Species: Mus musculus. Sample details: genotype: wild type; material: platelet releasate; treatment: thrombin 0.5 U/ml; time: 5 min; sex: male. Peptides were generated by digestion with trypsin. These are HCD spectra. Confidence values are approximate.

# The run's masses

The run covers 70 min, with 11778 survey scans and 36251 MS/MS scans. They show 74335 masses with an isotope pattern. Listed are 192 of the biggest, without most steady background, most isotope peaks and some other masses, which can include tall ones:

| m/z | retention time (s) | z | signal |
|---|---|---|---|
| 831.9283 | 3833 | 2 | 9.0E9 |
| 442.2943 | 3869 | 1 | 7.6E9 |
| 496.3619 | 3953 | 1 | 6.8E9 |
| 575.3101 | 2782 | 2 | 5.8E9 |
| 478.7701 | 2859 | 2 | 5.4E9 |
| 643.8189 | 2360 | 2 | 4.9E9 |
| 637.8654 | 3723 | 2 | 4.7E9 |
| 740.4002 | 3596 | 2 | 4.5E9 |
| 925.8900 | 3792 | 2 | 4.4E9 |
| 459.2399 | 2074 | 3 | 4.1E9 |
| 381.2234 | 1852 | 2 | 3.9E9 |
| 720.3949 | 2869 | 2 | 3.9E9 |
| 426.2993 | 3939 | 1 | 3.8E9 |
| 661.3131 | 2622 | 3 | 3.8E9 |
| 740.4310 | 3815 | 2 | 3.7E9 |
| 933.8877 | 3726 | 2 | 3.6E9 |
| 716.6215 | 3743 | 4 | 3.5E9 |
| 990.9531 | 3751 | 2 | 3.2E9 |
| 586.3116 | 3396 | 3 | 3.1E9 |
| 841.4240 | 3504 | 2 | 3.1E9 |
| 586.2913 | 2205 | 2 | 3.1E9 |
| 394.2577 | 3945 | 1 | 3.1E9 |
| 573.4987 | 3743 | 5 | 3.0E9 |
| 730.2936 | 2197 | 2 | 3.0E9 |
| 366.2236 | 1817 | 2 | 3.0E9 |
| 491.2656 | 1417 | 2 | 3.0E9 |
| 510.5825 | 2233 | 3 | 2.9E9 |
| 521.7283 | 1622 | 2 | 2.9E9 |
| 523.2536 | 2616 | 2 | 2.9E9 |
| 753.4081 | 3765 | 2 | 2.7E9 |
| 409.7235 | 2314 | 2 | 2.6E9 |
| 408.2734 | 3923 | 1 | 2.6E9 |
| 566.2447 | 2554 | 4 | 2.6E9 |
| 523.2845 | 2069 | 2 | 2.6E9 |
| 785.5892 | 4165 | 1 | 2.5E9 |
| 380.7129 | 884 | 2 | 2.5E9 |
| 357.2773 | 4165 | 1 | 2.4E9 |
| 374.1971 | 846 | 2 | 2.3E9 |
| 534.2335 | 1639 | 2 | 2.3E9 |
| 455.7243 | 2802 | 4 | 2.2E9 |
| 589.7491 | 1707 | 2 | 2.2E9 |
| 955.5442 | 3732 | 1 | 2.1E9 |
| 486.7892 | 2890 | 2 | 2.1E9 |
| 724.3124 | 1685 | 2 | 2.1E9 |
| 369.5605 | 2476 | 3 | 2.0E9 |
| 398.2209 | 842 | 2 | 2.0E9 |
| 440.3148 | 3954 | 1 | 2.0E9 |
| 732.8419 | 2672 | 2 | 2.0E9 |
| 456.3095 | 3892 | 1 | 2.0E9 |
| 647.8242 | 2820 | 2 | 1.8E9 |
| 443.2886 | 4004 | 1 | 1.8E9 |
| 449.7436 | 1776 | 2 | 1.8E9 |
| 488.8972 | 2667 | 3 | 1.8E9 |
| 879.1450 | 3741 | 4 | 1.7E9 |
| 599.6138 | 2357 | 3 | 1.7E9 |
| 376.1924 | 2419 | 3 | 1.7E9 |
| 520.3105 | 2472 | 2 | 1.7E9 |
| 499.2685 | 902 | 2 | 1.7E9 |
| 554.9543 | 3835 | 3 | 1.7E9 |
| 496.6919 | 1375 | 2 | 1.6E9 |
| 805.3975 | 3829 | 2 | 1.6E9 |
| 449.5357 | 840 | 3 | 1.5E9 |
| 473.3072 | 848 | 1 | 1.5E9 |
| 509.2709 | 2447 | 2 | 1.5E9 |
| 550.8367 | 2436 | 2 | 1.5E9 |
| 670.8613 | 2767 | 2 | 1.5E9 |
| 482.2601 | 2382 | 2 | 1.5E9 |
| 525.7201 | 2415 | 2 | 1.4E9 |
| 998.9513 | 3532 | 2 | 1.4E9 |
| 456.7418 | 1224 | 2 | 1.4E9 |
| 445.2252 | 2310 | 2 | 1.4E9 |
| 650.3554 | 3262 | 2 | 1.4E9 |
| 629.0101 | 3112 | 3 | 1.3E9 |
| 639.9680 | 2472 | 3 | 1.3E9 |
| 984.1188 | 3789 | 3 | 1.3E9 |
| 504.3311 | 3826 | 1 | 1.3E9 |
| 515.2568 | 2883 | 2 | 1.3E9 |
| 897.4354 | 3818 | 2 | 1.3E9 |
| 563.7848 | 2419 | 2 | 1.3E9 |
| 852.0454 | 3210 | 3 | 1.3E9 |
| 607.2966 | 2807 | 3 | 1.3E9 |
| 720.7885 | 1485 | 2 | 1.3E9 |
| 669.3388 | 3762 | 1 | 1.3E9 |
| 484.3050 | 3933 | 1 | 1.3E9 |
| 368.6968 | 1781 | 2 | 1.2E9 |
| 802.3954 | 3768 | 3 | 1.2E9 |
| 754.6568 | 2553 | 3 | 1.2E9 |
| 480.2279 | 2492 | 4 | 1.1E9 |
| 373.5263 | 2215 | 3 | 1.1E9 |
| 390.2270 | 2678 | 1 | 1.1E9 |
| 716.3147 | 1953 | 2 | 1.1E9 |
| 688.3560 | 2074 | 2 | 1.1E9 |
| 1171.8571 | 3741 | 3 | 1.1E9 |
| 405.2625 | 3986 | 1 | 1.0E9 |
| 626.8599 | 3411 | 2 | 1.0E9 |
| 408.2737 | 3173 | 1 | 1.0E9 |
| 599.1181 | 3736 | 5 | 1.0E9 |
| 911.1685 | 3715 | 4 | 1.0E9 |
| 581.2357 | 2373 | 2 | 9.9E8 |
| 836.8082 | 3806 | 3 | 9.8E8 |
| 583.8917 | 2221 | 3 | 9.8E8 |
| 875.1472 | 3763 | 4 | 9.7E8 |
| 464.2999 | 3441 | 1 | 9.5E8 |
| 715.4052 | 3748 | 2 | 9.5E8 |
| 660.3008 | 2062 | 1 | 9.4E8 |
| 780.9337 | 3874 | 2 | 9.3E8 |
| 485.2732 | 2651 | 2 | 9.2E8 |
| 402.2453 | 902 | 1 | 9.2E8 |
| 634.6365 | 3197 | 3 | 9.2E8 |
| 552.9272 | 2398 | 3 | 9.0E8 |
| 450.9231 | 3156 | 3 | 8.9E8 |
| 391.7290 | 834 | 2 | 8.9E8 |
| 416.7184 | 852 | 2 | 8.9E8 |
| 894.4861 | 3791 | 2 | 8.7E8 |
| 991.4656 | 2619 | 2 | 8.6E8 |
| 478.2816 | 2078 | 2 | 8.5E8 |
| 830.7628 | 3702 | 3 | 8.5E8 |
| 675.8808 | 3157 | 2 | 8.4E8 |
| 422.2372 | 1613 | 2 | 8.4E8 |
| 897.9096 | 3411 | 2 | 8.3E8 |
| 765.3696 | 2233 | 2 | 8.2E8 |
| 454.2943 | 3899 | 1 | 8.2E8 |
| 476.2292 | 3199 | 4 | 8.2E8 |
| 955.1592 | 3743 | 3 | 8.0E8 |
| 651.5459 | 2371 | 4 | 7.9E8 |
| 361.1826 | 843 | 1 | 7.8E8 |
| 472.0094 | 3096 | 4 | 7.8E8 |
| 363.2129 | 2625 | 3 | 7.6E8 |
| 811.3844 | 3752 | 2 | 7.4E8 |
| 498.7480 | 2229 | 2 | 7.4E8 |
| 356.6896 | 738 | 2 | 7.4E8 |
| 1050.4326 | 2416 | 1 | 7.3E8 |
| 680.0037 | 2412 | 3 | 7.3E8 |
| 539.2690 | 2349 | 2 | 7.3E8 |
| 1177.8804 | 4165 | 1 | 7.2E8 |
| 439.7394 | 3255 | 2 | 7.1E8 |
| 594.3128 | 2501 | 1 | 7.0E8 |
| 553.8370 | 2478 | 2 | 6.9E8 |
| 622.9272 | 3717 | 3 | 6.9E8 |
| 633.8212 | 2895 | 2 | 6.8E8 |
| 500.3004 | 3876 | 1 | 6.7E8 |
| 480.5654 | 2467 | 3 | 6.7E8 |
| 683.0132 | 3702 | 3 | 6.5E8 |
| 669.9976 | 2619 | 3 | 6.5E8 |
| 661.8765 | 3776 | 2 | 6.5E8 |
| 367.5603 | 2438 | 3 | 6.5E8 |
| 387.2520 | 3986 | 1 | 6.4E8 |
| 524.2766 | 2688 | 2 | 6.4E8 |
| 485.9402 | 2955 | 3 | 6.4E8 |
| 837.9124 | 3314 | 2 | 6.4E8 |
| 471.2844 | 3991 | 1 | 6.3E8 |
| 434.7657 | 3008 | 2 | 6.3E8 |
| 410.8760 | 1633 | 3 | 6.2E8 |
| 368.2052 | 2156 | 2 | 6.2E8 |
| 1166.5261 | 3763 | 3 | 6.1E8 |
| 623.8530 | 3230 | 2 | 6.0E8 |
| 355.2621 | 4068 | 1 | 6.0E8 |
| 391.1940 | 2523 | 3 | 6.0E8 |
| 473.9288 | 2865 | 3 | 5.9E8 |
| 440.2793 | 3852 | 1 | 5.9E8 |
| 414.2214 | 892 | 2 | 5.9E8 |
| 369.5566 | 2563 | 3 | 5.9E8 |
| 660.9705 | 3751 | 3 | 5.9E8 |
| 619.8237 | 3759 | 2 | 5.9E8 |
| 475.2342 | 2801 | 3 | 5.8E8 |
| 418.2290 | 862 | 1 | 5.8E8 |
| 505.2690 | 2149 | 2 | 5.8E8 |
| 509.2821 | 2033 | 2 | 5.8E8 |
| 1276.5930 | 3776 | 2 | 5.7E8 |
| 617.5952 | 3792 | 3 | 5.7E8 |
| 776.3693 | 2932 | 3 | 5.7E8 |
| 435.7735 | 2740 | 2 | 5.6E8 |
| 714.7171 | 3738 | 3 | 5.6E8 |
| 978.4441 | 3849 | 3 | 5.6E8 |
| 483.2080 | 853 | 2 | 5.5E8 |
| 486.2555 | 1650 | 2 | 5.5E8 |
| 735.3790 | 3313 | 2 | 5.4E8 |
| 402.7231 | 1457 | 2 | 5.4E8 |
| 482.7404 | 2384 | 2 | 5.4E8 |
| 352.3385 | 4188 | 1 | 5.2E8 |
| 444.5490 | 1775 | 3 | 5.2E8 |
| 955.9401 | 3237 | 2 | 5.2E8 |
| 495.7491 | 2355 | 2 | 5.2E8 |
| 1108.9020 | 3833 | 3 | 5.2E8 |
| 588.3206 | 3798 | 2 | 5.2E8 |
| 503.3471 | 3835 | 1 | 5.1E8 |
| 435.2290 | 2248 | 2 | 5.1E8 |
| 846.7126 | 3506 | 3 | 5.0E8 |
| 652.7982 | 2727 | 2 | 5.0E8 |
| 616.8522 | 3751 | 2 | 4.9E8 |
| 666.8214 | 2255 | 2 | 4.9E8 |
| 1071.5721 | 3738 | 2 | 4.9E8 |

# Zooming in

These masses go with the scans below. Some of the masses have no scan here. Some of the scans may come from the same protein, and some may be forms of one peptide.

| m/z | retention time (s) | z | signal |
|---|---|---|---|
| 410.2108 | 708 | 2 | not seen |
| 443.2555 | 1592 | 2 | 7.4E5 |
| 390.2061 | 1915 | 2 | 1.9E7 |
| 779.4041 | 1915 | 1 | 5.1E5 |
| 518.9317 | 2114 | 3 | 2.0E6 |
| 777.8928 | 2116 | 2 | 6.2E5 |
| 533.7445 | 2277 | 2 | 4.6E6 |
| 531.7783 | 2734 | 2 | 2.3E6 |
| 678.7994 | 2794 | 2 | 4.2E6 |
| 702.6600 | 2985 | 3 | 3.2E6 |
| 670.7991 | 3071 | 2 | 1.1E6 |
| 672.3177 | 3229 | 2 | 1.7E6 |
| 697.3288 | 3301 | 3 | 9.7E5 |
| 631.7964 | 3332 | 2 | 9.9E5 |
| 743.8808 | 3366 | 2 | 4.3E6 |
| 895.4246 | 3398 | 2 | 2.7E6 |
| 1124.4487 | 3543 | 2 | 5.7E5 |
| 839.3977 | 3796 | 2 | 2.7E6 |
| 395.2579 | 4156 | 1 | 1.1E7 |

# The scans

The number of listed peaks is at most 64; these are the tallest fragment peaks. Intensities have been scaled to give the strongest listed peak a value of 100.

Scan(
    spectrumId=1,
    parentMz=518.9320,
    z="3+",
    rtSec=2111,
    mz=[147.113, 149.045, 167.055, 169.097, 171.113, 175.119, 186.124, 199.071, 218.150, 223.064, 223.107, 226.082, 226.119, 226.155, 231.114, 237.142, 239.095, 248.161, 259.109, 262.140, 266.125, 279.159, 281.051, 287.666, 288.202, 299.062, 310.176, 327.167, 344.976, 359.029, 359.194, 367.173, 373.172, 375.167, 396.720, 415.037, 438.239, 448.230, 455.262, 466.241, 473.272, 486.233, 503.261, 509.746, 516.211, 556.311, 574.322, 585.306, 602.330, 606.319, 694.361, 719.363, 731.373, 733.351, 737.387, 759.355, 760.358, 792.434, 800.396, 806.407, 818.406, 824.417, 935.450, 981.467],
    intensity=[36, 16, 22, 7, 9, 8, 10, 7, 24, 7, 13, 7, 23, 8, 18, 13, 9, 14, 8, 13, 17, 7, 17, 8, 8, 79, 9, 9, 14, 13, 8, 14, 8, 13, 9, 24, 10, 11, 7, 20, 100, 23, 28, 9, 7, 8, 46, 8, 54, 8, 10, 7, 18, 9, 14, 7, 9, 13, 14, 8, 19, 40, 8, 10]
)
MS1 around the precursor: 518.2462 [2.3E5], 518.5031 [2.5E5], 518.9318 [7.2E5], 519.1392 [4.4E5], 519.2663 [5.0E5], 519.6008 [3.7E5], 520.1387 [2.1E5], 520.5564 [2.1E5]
Best candidate: KPYNVESYTPQTK (high, 99%)
Interpreted peaks: 473.272 y4, 602.330 b5, 574.322 y5, 824.417 y7, 147.113 y1, 503.261 b4, 486.233 b4-NH3, 226.119 internal-PQ, 818.406 b7, 731.373 b6, 248.161 y2, 737.387 y6, 800.396 b7-H2O, 375.167 internal-PYN, 237.142 y4++, 981.467 b8, 327.167 internal-TPQ, 287.666 y5++, 585.306 b5-NH3, 556.311 y5-H2O, 806.407 y7-H2O, 226.155 b2, 935.450 y8-H2O, 359.194 y3-NH3, 455.262 y4-H2O, 719.363 y6-H2O

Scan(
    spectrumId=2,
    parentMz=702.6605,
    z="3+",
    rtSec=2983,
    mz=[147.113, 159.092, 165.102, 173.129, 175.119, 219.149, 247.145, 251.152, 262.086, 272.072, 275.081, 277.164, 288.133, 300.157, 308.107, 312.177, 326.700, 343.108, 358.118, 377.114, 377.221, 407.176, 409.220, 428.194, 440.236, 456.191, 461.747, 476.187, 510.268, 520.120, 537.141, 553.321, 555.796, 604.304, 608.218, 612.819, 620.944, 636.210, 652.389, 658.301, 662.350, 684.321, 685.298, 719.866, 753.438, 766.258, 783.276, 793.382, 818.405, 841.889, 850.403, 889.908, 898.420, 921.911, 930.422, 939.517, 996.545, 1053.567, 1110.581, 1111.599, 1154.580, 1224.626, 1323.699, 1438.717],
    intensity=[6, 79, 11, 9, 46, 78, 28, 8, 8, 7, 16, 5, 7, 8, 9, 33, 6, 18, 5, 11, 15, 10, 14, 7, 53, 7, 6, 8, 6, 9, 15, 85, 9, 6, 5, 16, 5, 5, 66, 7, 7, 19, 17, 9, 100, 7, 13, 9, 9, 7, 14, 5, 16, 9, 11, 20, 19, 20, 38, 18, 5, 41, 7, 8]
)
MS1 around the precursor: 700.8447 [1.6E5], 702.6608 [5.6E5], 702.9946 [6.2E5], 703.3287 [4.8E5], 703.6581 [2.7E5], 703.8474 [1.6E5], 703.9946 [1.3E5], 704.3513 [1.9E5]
Best candidate: VFC(cam)NM(ox)DVNGGGWTVIQHR (high, 99%)
Interpreted peaks: 753.438 y6, 553.321 y4, 159.092 immonium W, 219.149 a2, 652.389 y5, 440.236 y3, 175.119 y1, 1224.626 y11, 1110.581 y10, 312.177 y2, 247.145 b2, 1053.567 y9, 939.517 y7, 996.545 y8, 275.081 internal-C(cam)N, 612.819 y11++, 898.420 y16-CH4SO++, 377.221 y6++, 537.141 internal-C(cam)NM(ox)D, 850.403 y15++, 783.276 b6, 377.114 internal-NM(ox)D, 930.422 y16++, 407.176 b3, 793.382 y14++, 308.107 internal-FC(cam), 555.796 y10++, 921.911 y16-NH3++, 818.405 y15-CH4SO++, 719.866 y13++, 1438.717 y13, 262.086 internal-NM(ox), 662.350 y12++, 841.889 y15-NH3++, 288.133 internal-WT, 1323.699 y12, 766.258 b6-NH3, 461.747 y7-NH3++, 604.304 y11-NH3++, 326.700 y5++, 277.164 y4++

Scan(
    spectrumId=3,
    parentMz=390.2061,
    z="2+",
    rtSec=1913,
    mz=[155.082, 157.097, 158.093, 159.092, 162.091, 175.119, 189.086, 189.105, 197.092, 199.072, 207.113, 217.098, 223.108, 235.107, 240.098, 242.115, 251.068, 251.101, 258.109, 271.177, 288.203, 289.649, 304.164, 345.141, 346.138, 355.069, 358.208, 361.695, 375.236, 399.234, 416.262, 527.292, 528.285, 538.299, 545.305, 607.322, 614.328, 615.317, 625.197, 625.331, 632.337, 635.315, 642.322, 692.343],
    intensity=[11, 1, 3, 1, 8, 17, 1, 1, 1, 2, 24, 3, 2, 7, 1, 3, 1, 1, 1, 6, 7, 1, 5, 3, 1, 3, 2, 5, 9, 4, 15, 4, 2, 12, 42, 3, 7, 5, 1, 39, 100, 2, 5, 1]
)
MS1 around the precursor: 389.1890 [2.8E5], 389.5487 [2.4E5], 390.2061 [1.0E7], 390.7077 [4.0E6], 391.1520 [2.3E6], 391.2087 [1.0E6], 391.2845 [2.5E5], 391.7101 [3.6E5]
Best candidate: GPSYSLR (fairly high, 95%)
Interpreted peaks: 625.331 y5, 175.119 y1, 538.299 y4, 155.082 b2, 375.236 y3, 288.203 y2, 271.177 y2-NH3, 361.695 y6++, 304.164 y5-H2O++, 158.093 y1-NH3, 242.115 b3, 607.322 y5-H2O, 358.208 y3-NH3

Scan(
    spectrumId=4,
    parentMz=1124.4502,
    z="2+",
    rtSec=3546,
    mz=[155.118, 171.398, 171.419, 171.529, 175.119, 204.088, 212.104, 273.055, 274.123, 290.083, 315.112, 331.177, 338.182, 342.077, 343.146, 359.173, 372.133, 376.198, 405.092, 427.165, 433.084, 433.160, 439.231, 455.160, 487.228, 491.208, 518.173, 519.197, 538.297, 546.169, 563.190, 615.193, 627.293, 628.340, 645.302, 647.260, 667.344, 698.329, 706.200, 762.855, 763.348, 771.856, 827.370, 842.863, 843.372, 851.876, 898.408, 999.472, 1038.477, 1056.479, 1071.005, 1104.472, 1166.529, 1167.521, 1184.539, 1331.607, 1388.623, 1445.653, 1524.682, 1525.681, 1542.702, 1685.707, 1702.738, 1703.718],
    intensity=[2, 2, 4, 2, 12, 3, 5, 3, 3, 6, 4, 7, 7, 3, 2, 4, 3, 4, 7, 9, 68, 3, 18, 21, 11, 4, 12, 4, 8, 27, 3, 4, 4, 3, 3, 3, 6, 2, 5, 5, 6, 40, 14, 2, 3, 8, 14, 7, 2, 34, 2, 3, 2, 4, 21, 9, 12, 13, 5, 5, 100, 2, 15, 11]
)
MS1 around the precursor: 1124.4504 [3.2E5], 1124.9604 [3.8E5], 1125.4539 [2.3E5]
Best candidate: not identified

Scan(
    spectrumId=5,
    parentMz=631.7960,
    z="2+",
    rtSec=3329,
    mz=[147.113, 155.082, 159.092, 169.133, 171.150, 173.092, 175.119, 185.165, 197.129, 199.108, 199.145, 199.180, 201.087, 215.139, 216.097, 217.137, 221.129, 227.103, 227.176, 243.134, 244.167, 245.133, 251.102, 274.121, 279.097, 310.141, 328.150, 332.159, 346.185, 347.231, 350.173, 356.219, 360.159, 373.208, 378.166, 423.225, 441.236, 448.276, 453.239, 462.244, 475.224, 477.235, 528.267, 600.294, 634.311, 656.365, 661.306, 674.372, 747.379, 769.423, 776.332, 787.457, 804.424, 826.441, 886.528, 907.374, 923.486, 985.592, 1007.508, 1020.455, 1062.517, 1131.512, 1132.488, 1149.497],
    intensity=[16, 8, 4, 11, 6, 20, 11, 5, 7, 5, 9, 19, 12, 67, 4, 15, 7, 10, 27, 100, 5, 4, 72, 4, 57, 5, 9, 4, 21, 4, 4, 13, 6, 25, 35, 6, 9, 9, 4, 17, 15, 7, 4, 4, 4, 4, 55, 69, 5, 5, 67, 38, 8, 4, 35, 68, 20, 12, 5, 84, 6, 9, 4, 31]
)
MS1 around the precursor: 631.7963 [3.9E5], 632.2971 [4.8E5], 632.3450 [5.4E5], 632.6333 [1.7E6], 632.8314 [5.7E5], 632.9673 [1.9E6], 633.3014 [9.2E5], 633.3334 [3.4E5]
Best candidate: IELMDWEGNR (high, 99%)
Interpreted peaks: 243.134 b2, 1020.455 y8, 907.374 y7, 215.139 a2, 776.332 y6, 661.306 y5, 1149.497 y9, 346.185 y3, 475.224 y4, 217.137 internal-LM-CO, 356.219 b3, 175.119 y1, 360.159 internal-LMD, 159.092 immonium W, 245.133 internal-LM

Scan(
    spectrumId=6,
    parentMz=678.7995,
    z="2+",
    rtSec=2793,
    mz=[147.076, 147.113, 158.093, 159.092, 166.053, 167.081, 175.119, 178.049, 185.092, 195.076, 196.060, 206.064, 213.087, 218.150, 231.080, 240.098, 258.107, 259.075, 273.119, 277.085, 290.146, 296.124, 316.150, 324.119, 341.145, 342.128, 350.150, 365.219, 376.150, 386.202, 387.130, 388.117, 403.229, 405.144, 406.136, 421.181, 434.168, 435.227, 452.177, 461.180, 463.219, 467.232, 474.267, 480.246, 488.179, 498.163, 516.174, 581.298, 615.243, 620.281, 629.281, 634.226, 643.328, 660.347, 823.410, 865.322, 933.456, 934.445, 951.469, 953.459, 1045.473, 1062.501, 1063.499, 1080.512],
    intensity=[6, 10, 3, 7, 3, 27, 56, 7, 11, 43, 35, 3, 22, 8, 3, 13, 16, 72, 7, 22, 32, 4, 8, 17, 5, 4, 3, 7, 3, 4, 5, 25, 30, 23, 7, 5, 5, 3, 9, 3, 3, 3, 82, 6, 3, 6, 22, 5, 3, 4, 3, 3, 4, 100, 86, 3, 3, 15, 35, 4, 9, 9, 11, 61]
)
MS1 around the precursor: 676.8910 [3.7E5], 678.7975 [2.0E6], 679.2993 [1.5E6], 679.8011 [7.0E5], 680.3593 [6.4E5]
Best candidate: EM(ox)EQYWAIDR (high, 99%)
Interpreted peaks: 660.347 y5, 823.410 y6, 474.267 y4, 259.075 b2-H2O, 1080.512 y8, 175.119 y1, 951.469 y7, 290.146 y2, 403.229 y3, 388.117 b3-H2O, 405.144 internal-M(ox)EQ, 277.085 b2, 516.174 b4-H2O, 213.087 b2-CH4SO, 258.107 internal-EQ, 934.445 y7-NH3, 240.098 internal-EQ-H2O, 1063.499 y8-H2O isotope, 1062.501 y8-H2O, 159.092 immonium W, 273.119 y2-NH3, 342.128 b3-CH4SO, 386.202 y3-NH3, 350.150 internal-YW, 933.456 y7-H2O, 158.093 y1-NH3, 467.232 y7-H2O++, 865.322 b6-H2O

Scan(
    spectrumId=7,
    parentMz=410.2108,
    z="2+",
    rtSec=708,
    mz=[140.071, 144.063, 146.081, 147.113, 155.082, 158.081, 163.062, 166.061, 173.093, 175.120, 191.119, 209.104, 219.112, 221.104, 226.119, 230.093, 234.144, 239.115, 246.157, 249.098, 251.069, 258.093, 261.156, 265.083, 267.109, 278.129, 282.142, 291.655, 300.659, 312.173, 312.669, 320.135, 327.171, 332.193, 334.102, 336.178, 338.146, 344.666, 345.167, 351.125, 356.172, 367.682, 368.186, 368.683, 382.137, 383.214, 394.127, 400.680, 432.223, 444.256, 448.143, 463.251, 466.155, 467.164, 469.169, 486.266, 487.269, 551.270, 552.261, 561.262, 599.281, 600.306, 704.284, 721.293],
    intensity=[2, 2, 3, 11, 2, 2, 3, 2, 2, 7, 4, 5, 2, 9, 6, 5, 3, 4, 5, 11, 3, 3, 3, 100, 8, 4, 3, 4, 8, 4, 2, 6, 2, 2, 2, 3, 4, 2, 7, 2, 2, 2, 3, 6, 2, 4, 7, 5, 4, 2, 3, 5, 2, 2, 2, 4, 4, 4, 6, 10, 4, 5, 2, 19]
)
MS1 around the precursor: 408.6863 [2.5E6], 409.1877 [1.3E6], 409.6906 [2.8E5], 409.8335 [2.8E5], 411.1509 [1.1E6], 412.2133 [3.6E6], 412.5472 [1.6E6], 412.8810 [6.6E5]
Best candidate: FAHTQSK isolated at M+1 (medium, 65%)
Interpreted peaks: 147.113 y1, 300.659 y5++, 463.251 y4, 600.306 y5, 191.119 a2, 291.655 y5-H2O++, 234.144 y2, 336.178 y6++, 327.171 y6-H2O++, 219.112 b2, 356.172 b3

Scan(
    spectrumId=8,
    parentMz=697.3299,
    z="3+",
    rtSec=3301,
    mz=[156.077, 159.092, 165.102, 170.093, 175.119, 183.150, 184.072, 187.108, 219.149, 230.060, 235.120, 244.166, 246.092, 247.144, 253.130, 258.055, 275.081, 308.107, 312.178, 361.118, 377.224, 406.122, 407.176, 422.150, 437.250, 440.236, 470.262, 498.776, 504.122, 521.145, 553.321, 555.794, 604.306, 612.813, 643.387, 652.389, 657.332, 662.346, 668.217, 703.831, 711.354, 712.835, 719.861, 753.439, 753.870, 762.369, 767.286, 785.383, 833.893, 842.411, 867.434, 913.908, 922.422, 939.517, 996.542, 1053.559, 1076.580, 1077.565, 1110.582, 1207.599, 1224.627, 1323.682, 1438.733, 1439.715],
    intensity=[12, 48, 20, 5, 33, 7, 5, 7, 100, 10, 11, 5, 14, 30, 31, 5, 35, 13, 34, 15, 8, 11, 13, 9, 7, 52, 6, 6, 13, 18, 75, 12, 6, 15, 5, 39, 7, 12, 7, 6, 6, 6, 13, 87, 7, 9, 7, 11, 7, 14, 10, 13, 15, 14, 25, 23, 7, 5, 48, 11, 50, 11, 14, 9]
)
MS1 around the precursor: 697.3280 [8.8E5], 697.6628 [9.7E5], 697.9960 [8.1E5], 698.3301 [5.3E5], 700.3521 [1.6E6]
Compared with scan 2, this peptide measures about 15.99 Da lighter. Recurring here: scan 2's y10, y10++, y11, y11++, y12, y12++, y13 and y13++. Shifted by that mass, divided by the ion's charge: scan 2's b6 to 767.286, y14++ to 785.383, y15++ to 842.411, y16++ to 922.422.
Best candidate: VFC(cam)NMDVNGGGWTVIQHR (high, 99%)
Interpreted peaks: 219.149 a2, 753.439 y6, 553.321 y4, 440.236 y3, 1224.627 y11, 1110.582 y10, 159.092 immonium W, 652.389 y5, 275.081 internal-C(cam)N, 312.178 y2, 175.119 y1, 247.144 b2, 996.542 y8, 1053.559 y9, 361.118 internal-NMD, 612.813 y11++, 922.422 y16++, 939.517 y7, 246.092 internal-NM, 842.411 y15++, 1438.733 y13, 308.107 internal-FC(cam), 913.908 y16-NH3++, 407.176 b3, 719.861 y13++, 555.794 y10++, 662.346 y12++, 1323.682 y12, 785.383 y14++, 1207.599 y11-NH3, 406.122 internal-C(cam)NM, 422.150 internal-FC(cam)N, 377.224 y6++, 767.286 b6, 833.893 y15-NH3++, 470.262 y7++, 604.306 y11-NH3++, 498.776 y8++, 711.354 y13-NH3++

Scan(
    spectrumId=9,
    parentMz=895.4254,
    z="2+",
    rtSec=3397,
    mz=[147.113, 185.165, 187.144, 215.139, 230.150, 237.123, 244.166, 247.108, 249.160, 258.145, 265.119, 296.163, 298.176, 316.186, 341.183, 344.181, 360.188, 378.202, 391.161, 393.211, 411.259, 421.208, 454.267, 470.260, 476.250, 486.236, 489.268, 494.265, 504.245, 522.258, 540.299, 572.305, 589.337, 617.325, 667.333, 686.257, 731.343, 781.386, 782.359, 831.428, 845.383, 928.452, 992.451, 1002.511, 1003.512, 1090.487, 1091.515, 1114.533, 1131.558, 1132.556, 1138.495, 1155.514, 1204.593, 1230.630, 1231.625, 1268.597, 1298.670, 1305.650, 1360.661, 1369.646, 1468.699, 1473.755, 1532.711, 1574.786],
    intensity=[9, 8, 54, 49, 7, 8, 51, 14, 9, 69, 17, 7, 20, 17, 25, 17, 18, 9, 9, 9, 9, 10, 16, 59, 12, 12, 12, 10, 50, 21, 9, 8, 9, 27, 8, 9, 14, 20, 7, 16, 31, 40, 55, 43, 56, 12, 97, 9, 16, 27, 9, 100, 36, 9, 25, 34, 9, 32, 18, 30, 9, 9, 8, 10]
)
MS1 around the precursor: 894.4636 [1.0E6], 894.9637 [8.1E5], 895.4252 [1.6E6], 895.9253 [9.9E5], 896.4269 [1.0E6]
Best candidate: SGIYTIYFNNM(ox)PEPK (high, 99%)
Interpreted peaks: 1155.514 y9, 1091.515 y9-CH4SO, 258.145 b3, 470.260 y4, 992.451 y8, 244.166 y2, 504.245 b5-H2O, 928.452 y8-CH4SO, 1204.593 y10-CH4SO, 1268.597 y10, 1305.650 y11-CH4SO, 845.383 y7, 1369.646 y11, 617.325 b6-H2O, 522.258 b5, 781.386 y7-CH4SO, 731.343 y6, 421.208 b4, 494.265 a5, 393.211 a4, 147.113 y1, 378.202 internal-IYT, 1138.495 y9-NH3, 1532.711 y12, 230.150 a3
Probable second peptide in the scan: TITLEVEPSDTIENVK [z=2] - 215.139 b2, 316.186 b3, 489.268 y4, 1002.511 y9, 1131.558 y10

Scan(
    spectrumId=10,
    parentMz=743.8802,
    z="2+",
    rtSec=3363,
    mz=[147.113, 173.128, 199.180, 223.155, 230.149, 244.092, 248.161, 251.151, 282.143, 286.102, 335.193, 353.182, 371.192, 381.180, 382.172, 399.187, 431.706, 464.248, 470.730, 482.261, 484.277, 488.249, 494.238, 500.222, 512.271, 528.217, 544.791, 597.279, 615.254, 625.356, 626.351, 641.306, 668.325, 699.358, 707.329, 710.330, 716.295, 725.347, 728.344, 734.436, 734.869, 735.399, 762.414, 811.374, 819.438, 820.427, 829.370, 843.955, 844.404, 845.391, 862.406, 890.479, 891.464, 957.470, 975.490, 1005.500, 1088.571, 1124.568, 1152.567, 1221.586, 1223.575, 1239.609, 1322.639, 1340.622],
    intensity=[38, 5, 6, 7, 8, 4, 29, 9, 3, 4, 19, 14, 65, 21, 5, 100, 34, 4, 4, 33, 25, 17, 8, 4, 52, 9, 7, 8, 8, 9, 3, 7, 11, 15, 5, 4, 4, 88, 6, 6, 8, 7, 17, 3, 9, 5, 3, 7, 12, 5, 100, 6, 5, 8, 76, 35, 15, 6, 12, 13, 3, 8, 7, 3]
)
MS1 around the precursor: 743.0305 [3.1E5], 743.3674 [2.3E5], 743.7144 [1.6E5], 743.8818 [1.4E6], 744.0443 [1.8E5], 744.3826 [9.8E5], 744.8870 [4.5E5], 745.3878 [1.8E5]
Best candidate: (pyro)-QSSLILHGADFSTK (high, 99%)
Interpreted peaks: 399.187 b4, 862.406 y8, 725.347 y7, 975.490 y9, 371.192 a4, 512.271 b5, 147.113 y1, 1005.500 b10, 431.706 y8++, 482.261 y4, 248.161 y2, 484.277 a5, 381.180 b4-H2O, 335.193 y3, 762.414 b7, 488.249 y9++, 1088.571 y10, 1221.586 b12-H2O, 1152.567 b11, 668.325 y6, 625.356 b6, 819.438 b8, 251.151 internal-LH, 957.470 y9-H2O, 734.869 precursor-H2O++, 1239.609 b12, 230.149 y2-H2O, 544.791 y10++, 223.155 internal-LH-CO, 1322.639 b13-H2O, 890.479 b9, 1124.568 a11, 286.102 b3, 244.092 internal-GAD, 464.248 y4-H2O

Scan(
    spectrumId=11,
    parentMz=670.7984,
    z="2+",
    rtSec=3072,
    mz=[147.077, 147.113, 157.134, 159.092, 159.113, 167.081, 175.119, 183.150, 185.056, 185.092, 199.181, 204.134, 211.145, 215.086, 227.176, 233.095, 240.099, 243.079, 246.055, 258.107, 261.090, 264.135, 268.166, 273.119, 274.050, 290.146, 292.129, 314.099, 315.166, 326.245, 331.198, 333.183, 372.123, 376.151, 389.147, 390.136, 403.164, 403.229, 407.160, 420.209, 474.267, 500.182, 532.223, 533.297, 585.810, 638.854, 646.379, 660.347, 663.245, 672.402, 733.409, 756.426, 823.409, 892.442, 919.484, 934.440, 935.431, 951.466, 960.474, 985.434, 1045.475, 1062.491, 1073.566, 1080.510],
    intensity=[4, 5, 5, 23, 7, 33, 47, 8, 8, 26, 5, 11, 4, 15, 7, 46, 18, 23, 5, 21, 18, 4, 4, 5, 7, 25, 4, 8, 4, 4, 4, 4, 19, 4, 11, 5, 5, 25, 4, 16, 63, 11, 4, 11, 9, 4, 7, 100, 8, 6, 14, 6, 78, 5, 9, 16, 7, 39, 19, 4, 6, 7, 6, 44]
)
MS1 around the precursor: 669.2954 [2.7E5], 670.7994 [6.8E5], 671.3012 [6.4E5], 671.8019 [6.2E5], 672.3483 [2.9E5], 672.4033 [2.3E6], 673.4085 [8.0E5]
Against scan 6, this peptide measures about 16.00 Da lighter. Shared peaks include scan 6's y1, y2, y3, y4, y5, y6, y7 and y8. Shifted by that mass: scan 6's b2 to 261.090.
Best candidate: EMEQYWAIDR (high, 99%)
Interpreted peaks: 660.347 y5, 823.409 y6, 474.267 y4, 175.119 y1, 233.095 a2, 1080.510 y8, 951.466 y7, 403.229 y3, 290.146 y2, 243.079 b2-H2O, 159.092 immonium W, 258.107 internal-EQ, 372.123 b3-H2O, 261.090 b2, 240.099 internal-EQ-H2O, 934.440 y7-NH3, 389.147 internal-MEQ, 500.182 b4-H2O, 663.245 b5-H2O, 1062.491 y8-H2O, 390.136 b3, 273.119 y2-NH3, 264.135 internal-QY-CO, 292.129 internal-QY

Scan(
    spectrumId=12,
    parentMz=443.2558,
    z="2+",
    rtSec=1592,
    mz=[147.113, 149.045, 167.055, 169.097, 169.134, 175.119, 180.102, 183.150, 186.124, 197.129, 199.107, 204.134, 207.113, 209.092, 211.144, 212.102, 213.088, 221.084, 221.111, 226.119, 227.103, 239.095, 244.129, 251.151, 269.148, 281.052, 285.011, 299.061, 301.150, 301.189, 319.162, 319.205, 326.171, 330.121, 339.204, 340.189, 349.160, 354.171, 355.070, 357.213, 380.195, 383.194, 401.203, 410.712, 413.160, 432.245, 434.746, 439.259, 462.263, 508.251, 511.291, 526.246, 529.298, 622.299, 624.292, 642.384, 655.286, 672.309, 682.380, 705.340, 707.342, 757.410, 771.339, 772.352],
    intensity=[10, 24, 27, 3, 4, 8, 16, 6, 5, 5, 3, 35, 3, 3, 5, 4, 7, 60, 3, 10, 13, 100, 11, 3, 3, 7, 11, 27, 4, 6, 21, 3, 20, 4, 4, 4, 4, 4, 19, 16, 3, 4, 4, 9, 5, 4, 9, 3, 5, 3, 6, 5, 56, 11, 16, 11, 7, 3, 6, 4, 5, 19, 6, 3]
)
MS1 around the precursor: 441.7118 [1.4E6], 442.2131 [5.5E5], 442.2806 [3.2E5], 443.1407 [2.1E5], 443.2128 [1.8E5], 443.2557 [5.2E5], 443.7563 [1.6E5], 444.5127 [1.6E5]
Best candidate: KDIPIDGK (high, 99%)
Interpreted peaks: 529.298 y5, 204.134 y2, 319.162 y3, 326.171 internal-DIP, 757.410 y7, 357.213 b3, 227.103 b2-NH3, 642.384 y6, 244.129 b2, 226.119 b2-H2O, 147.113 y1, 434.746 precursor-NH3++, 682.380 b6, 511.291 y5-H2O, 186.124 y2-H2O, 432.245 y4, 339.204 b3-H2O, 340.189 b3-NH3, 301.150 y3-H2O, 383.194 internal-PIDG, 439.259 internal-DIPI

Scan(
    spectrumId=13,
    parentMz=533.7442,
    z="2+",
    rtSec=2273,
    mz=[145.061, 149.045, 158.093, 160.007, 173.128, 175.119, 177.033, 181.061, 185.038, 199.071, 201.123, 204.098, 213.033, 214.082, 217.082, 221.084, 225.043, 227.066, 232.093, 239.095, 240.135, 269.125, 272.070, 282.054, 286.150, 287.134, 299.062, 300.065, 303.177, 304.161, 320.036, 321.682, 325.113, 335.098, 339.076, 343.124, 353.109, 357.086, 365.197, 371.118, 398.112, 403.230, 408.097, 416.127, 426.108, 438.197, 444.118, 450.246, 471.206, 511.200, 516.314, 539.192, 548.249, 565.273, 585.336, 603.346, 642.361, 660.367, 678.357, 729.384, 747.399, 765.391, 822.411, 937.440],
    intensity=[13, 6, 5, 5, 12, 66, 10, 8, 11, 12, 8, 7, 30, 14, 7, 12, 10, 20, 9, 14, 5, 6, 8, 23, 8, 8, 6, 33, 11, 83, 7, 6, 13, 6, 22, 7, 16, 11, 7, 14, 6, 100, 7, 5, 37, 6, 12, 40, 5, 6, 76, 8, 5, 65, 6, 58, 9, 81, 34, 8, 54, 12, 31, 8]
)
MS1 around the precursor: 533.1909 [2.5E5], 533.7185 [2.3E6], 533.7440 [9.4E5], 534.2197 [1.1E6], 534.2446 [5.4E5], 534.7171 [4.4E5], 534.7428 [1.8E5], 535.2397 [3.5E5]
Best candidate: EDGSLDFQR (high, 99%)
Interpreted peaks: 175.119 y1, 565.273 y4, 450.246 y3, 678.357 y5, 822.411 y7, 227.066 b2-H2O, 371.118 b4-H2O, 765.391 y6, 303.177 y2, 937.440 y8, 286.150 y2-NH3, 217.082 a2, 548.249 y4-NH3, 158.093 y1-NH3

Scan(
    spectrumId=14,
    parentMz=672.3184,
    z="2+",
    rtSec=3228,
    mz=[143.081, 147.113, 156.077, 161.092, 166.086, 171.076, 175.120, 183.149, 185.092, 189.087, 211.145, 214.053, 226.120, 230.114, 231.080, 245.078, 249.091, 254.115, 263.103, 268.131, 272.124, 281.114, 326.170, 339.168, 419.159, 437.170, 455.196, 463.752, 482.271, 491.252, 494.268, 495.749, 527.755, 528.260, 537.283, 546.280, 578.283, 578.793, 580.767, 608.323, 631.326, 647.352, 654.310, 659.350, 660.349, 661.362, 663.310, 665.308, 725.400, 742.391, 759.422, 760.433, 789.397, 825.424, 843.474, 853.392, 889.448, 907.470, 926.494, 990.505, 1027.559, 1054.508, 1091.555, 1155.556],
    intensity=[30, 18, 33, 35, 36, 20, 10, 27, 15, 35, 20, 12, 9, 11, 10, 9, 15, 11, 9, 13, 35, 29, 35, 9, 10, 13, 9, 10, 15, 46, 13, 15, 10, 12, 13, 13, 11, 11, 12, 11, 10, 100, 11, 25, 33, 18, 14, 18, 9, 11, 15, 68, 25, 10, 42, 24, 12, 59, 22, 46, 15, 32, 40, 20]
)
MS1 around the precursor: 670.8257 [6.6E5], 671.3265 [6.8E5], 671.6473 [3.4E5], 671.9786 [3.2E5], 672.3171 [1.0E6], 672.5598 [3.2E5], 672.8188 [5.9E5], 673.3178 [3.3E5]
Best candidate: STTM(ox)M(ox)IRPLDF (high, 99%)
Interpreted peaks: 647.352 y5, 760.433 y6, 907.470 y7, 990.505 y8-CH4SO, 491.252 y4, 843.474 y7-CH4SO, 1091.555 y9-CH4SO, 166.086 y1, 189.087 b2, 161.092 a2, 326.170 internal-PLD, 272.124 b3-H2O, 1054.508 y8, 281.114 y2, 183.149 internal-PL-CO, 789.397 b7-CH4SO, 853.392 b7, 171.076 b2-H2O, 1155.556 y9, 211.145 internal-PL, 482.271 internal-RPLD, 249.091 internal-TM(ox), 663.310 precursor-H2O++, 546.280 y9-CH4SO++, 437.170 b4, 528.260 y8++ isotope, 578.283 y9++, 231.080 internal-TM(ox)-H2O, 419.159 b4-H2O, 527.755 y8++, 263.103 y2-H2O

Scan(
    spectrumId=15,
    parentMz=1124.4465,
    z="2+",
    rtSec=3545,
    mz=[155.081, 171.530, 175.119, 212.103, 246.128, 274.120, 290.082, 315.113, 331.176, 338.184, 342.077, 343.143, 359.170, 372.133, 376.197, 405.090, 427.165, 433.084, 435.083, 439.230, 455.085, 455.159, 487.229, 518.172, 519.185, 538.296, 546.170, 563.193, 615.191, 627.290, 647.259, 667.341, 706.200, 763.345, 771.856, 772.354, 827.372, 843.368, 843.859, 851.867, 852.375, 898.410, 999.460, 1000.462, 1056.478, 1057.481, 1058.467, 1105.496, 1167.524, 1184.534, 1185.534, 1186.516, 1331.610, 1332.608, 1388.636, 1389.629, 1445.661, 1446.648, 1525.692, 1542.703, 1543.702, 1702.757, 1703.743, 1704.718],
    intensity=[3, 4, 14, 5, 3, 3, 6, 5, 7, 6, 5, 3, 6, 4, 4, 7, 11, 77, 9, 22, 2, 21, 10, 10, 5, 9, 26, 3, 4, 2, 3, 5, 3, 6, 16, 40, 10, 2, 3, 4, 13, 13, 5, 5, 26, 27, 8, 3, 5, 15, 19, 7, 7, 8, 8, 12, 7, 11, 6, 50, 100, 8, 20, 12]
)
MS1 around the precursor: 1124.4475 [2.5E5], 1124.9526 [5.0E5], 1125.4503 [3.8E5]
Best candidate: no reliable match

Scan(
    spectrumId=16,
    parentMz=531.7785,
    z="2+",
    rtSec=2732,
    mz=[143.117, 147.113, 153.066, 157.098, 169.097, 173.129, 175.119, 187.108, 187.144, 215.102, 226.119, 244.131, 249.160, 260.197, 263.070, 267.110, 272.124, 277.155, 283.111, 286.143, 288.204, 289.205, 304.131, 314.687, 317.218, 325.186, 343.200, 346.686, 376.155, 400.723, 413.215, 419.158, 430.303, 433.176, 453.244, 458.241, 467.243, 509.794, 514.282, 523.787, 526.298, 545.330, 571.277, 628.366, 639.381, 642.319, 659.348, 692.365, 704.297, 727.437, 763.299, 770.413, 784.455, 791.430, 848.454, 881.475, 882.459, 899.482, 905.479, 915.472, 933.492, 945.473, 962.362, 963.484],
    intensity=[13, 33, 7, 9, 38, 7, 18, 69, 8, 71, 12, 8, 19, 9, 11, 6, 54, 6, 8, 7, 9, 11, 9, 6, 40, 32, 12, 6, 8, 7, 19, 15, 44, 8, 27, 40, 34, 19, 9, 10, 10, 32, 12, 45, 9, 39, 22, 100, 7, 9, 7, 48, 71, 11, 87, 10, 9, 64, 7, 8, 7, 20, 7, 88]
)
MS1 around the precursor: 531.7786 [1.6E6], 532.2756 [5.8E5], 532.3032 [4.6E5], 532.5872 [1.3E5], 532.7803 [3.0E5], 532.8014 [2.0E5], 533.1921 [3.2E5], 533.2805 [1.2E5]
Best candidate: VDGVM(ox)DLGIK (high, 99%)
Interpreted peaks: 692.365 y6, 963.484 y9, 848.454 y8, 784.455 y8-CH4SO, 215.102 b2, 187.108 a2, 899.482 y9-CH4SO, 272.124 b3, 628.366 y6-CH4SO, 430.303 y4, 317.218 y3, 147.113 y1, 545.330 y5, 945.473 y9-H2O, 419.158 internal-DGVM(ox), 791.430 y7, 263.070 internal-M(ox)D, 304.131 internal-GVM(ox), 157.098 internal-GV, 727.437 y7-CH4SO, 260.197 y2, 433.176 internal-M(ox)DLG, 244.131 a3, 376.155 internal-M(ox)DL, 346.686 y6++, 314.687 y6-CH4SO++

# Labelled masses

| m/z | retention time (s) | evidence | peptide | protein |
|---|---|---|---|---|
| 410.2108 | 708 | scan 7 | FAHTQSK isolated at M+1 (uncertain) | C8b, if the peptide is right |
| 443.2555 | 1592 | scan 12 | KDIPIDGK | C8b |
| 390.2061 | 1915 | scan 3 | GPSYSLR | Angpt1 (or a close relative) |
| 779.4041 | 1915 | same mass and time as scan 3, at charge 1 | GPSYSLR | Angpt1 (or a close relative) |
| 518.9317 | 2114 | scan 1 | KPYNVESYTPQTK | C8b |
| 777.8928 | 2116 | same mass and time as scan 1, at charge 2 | KPYNVESYTPQTK | C8b |
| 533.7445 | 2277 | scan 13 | EDGSLDFQR | Angpt1 |
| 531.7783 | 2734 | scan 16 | VDGVM(ox)DLGIK | C8b |
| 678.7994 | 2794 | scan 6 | EM(ox)EQYWAIDR | C8b |
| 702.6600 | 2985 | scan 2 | VFC(cam)NM(ox)DVNGGGWTVIQHR | Angpt1 |
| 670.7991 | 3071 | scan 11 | EMEQYWAIDR | C8b |
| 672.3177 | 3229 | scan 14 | STTM(ox)M(ox)IRPLDF | Angpt1 |
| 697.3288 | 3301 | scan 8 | VFC(cam)NMDVNGGGWTVIQHR | Angpt1 |
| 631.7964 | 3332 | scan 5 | IELMDWEGNR | Angpt1 |
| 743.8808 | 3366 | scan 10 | (pyro)-QSSLILHGADFSTK | Angpt1 |
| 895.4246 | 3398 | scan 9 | SGIYTIYFNNM(ox)PEPK | Angpt1 |
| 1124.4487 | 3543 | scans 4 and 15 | unknown | - |
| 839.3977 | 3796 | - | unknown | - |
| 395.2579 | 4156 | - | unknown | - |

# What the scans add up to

- Scans 1, 6, 11, 12 and 16: 4 peptides of Complement component C8 beta chain (C8b, Q8BH35). These scans cover residues 164-173, 211-223, 259-268 and 539-546 of its 589 residues. Scan 7 may belong here too.
- Scans 2, 3, 5, 8, 9, 10, 13 and 14: 7 peptides of Angiopoietin-1 (Angpt1, O08538). These scans cover residues 297-311, 313-339, 375-384, 415-428 and 481-498 of its 498 residues. 1 of the peptides could also come from a close relative.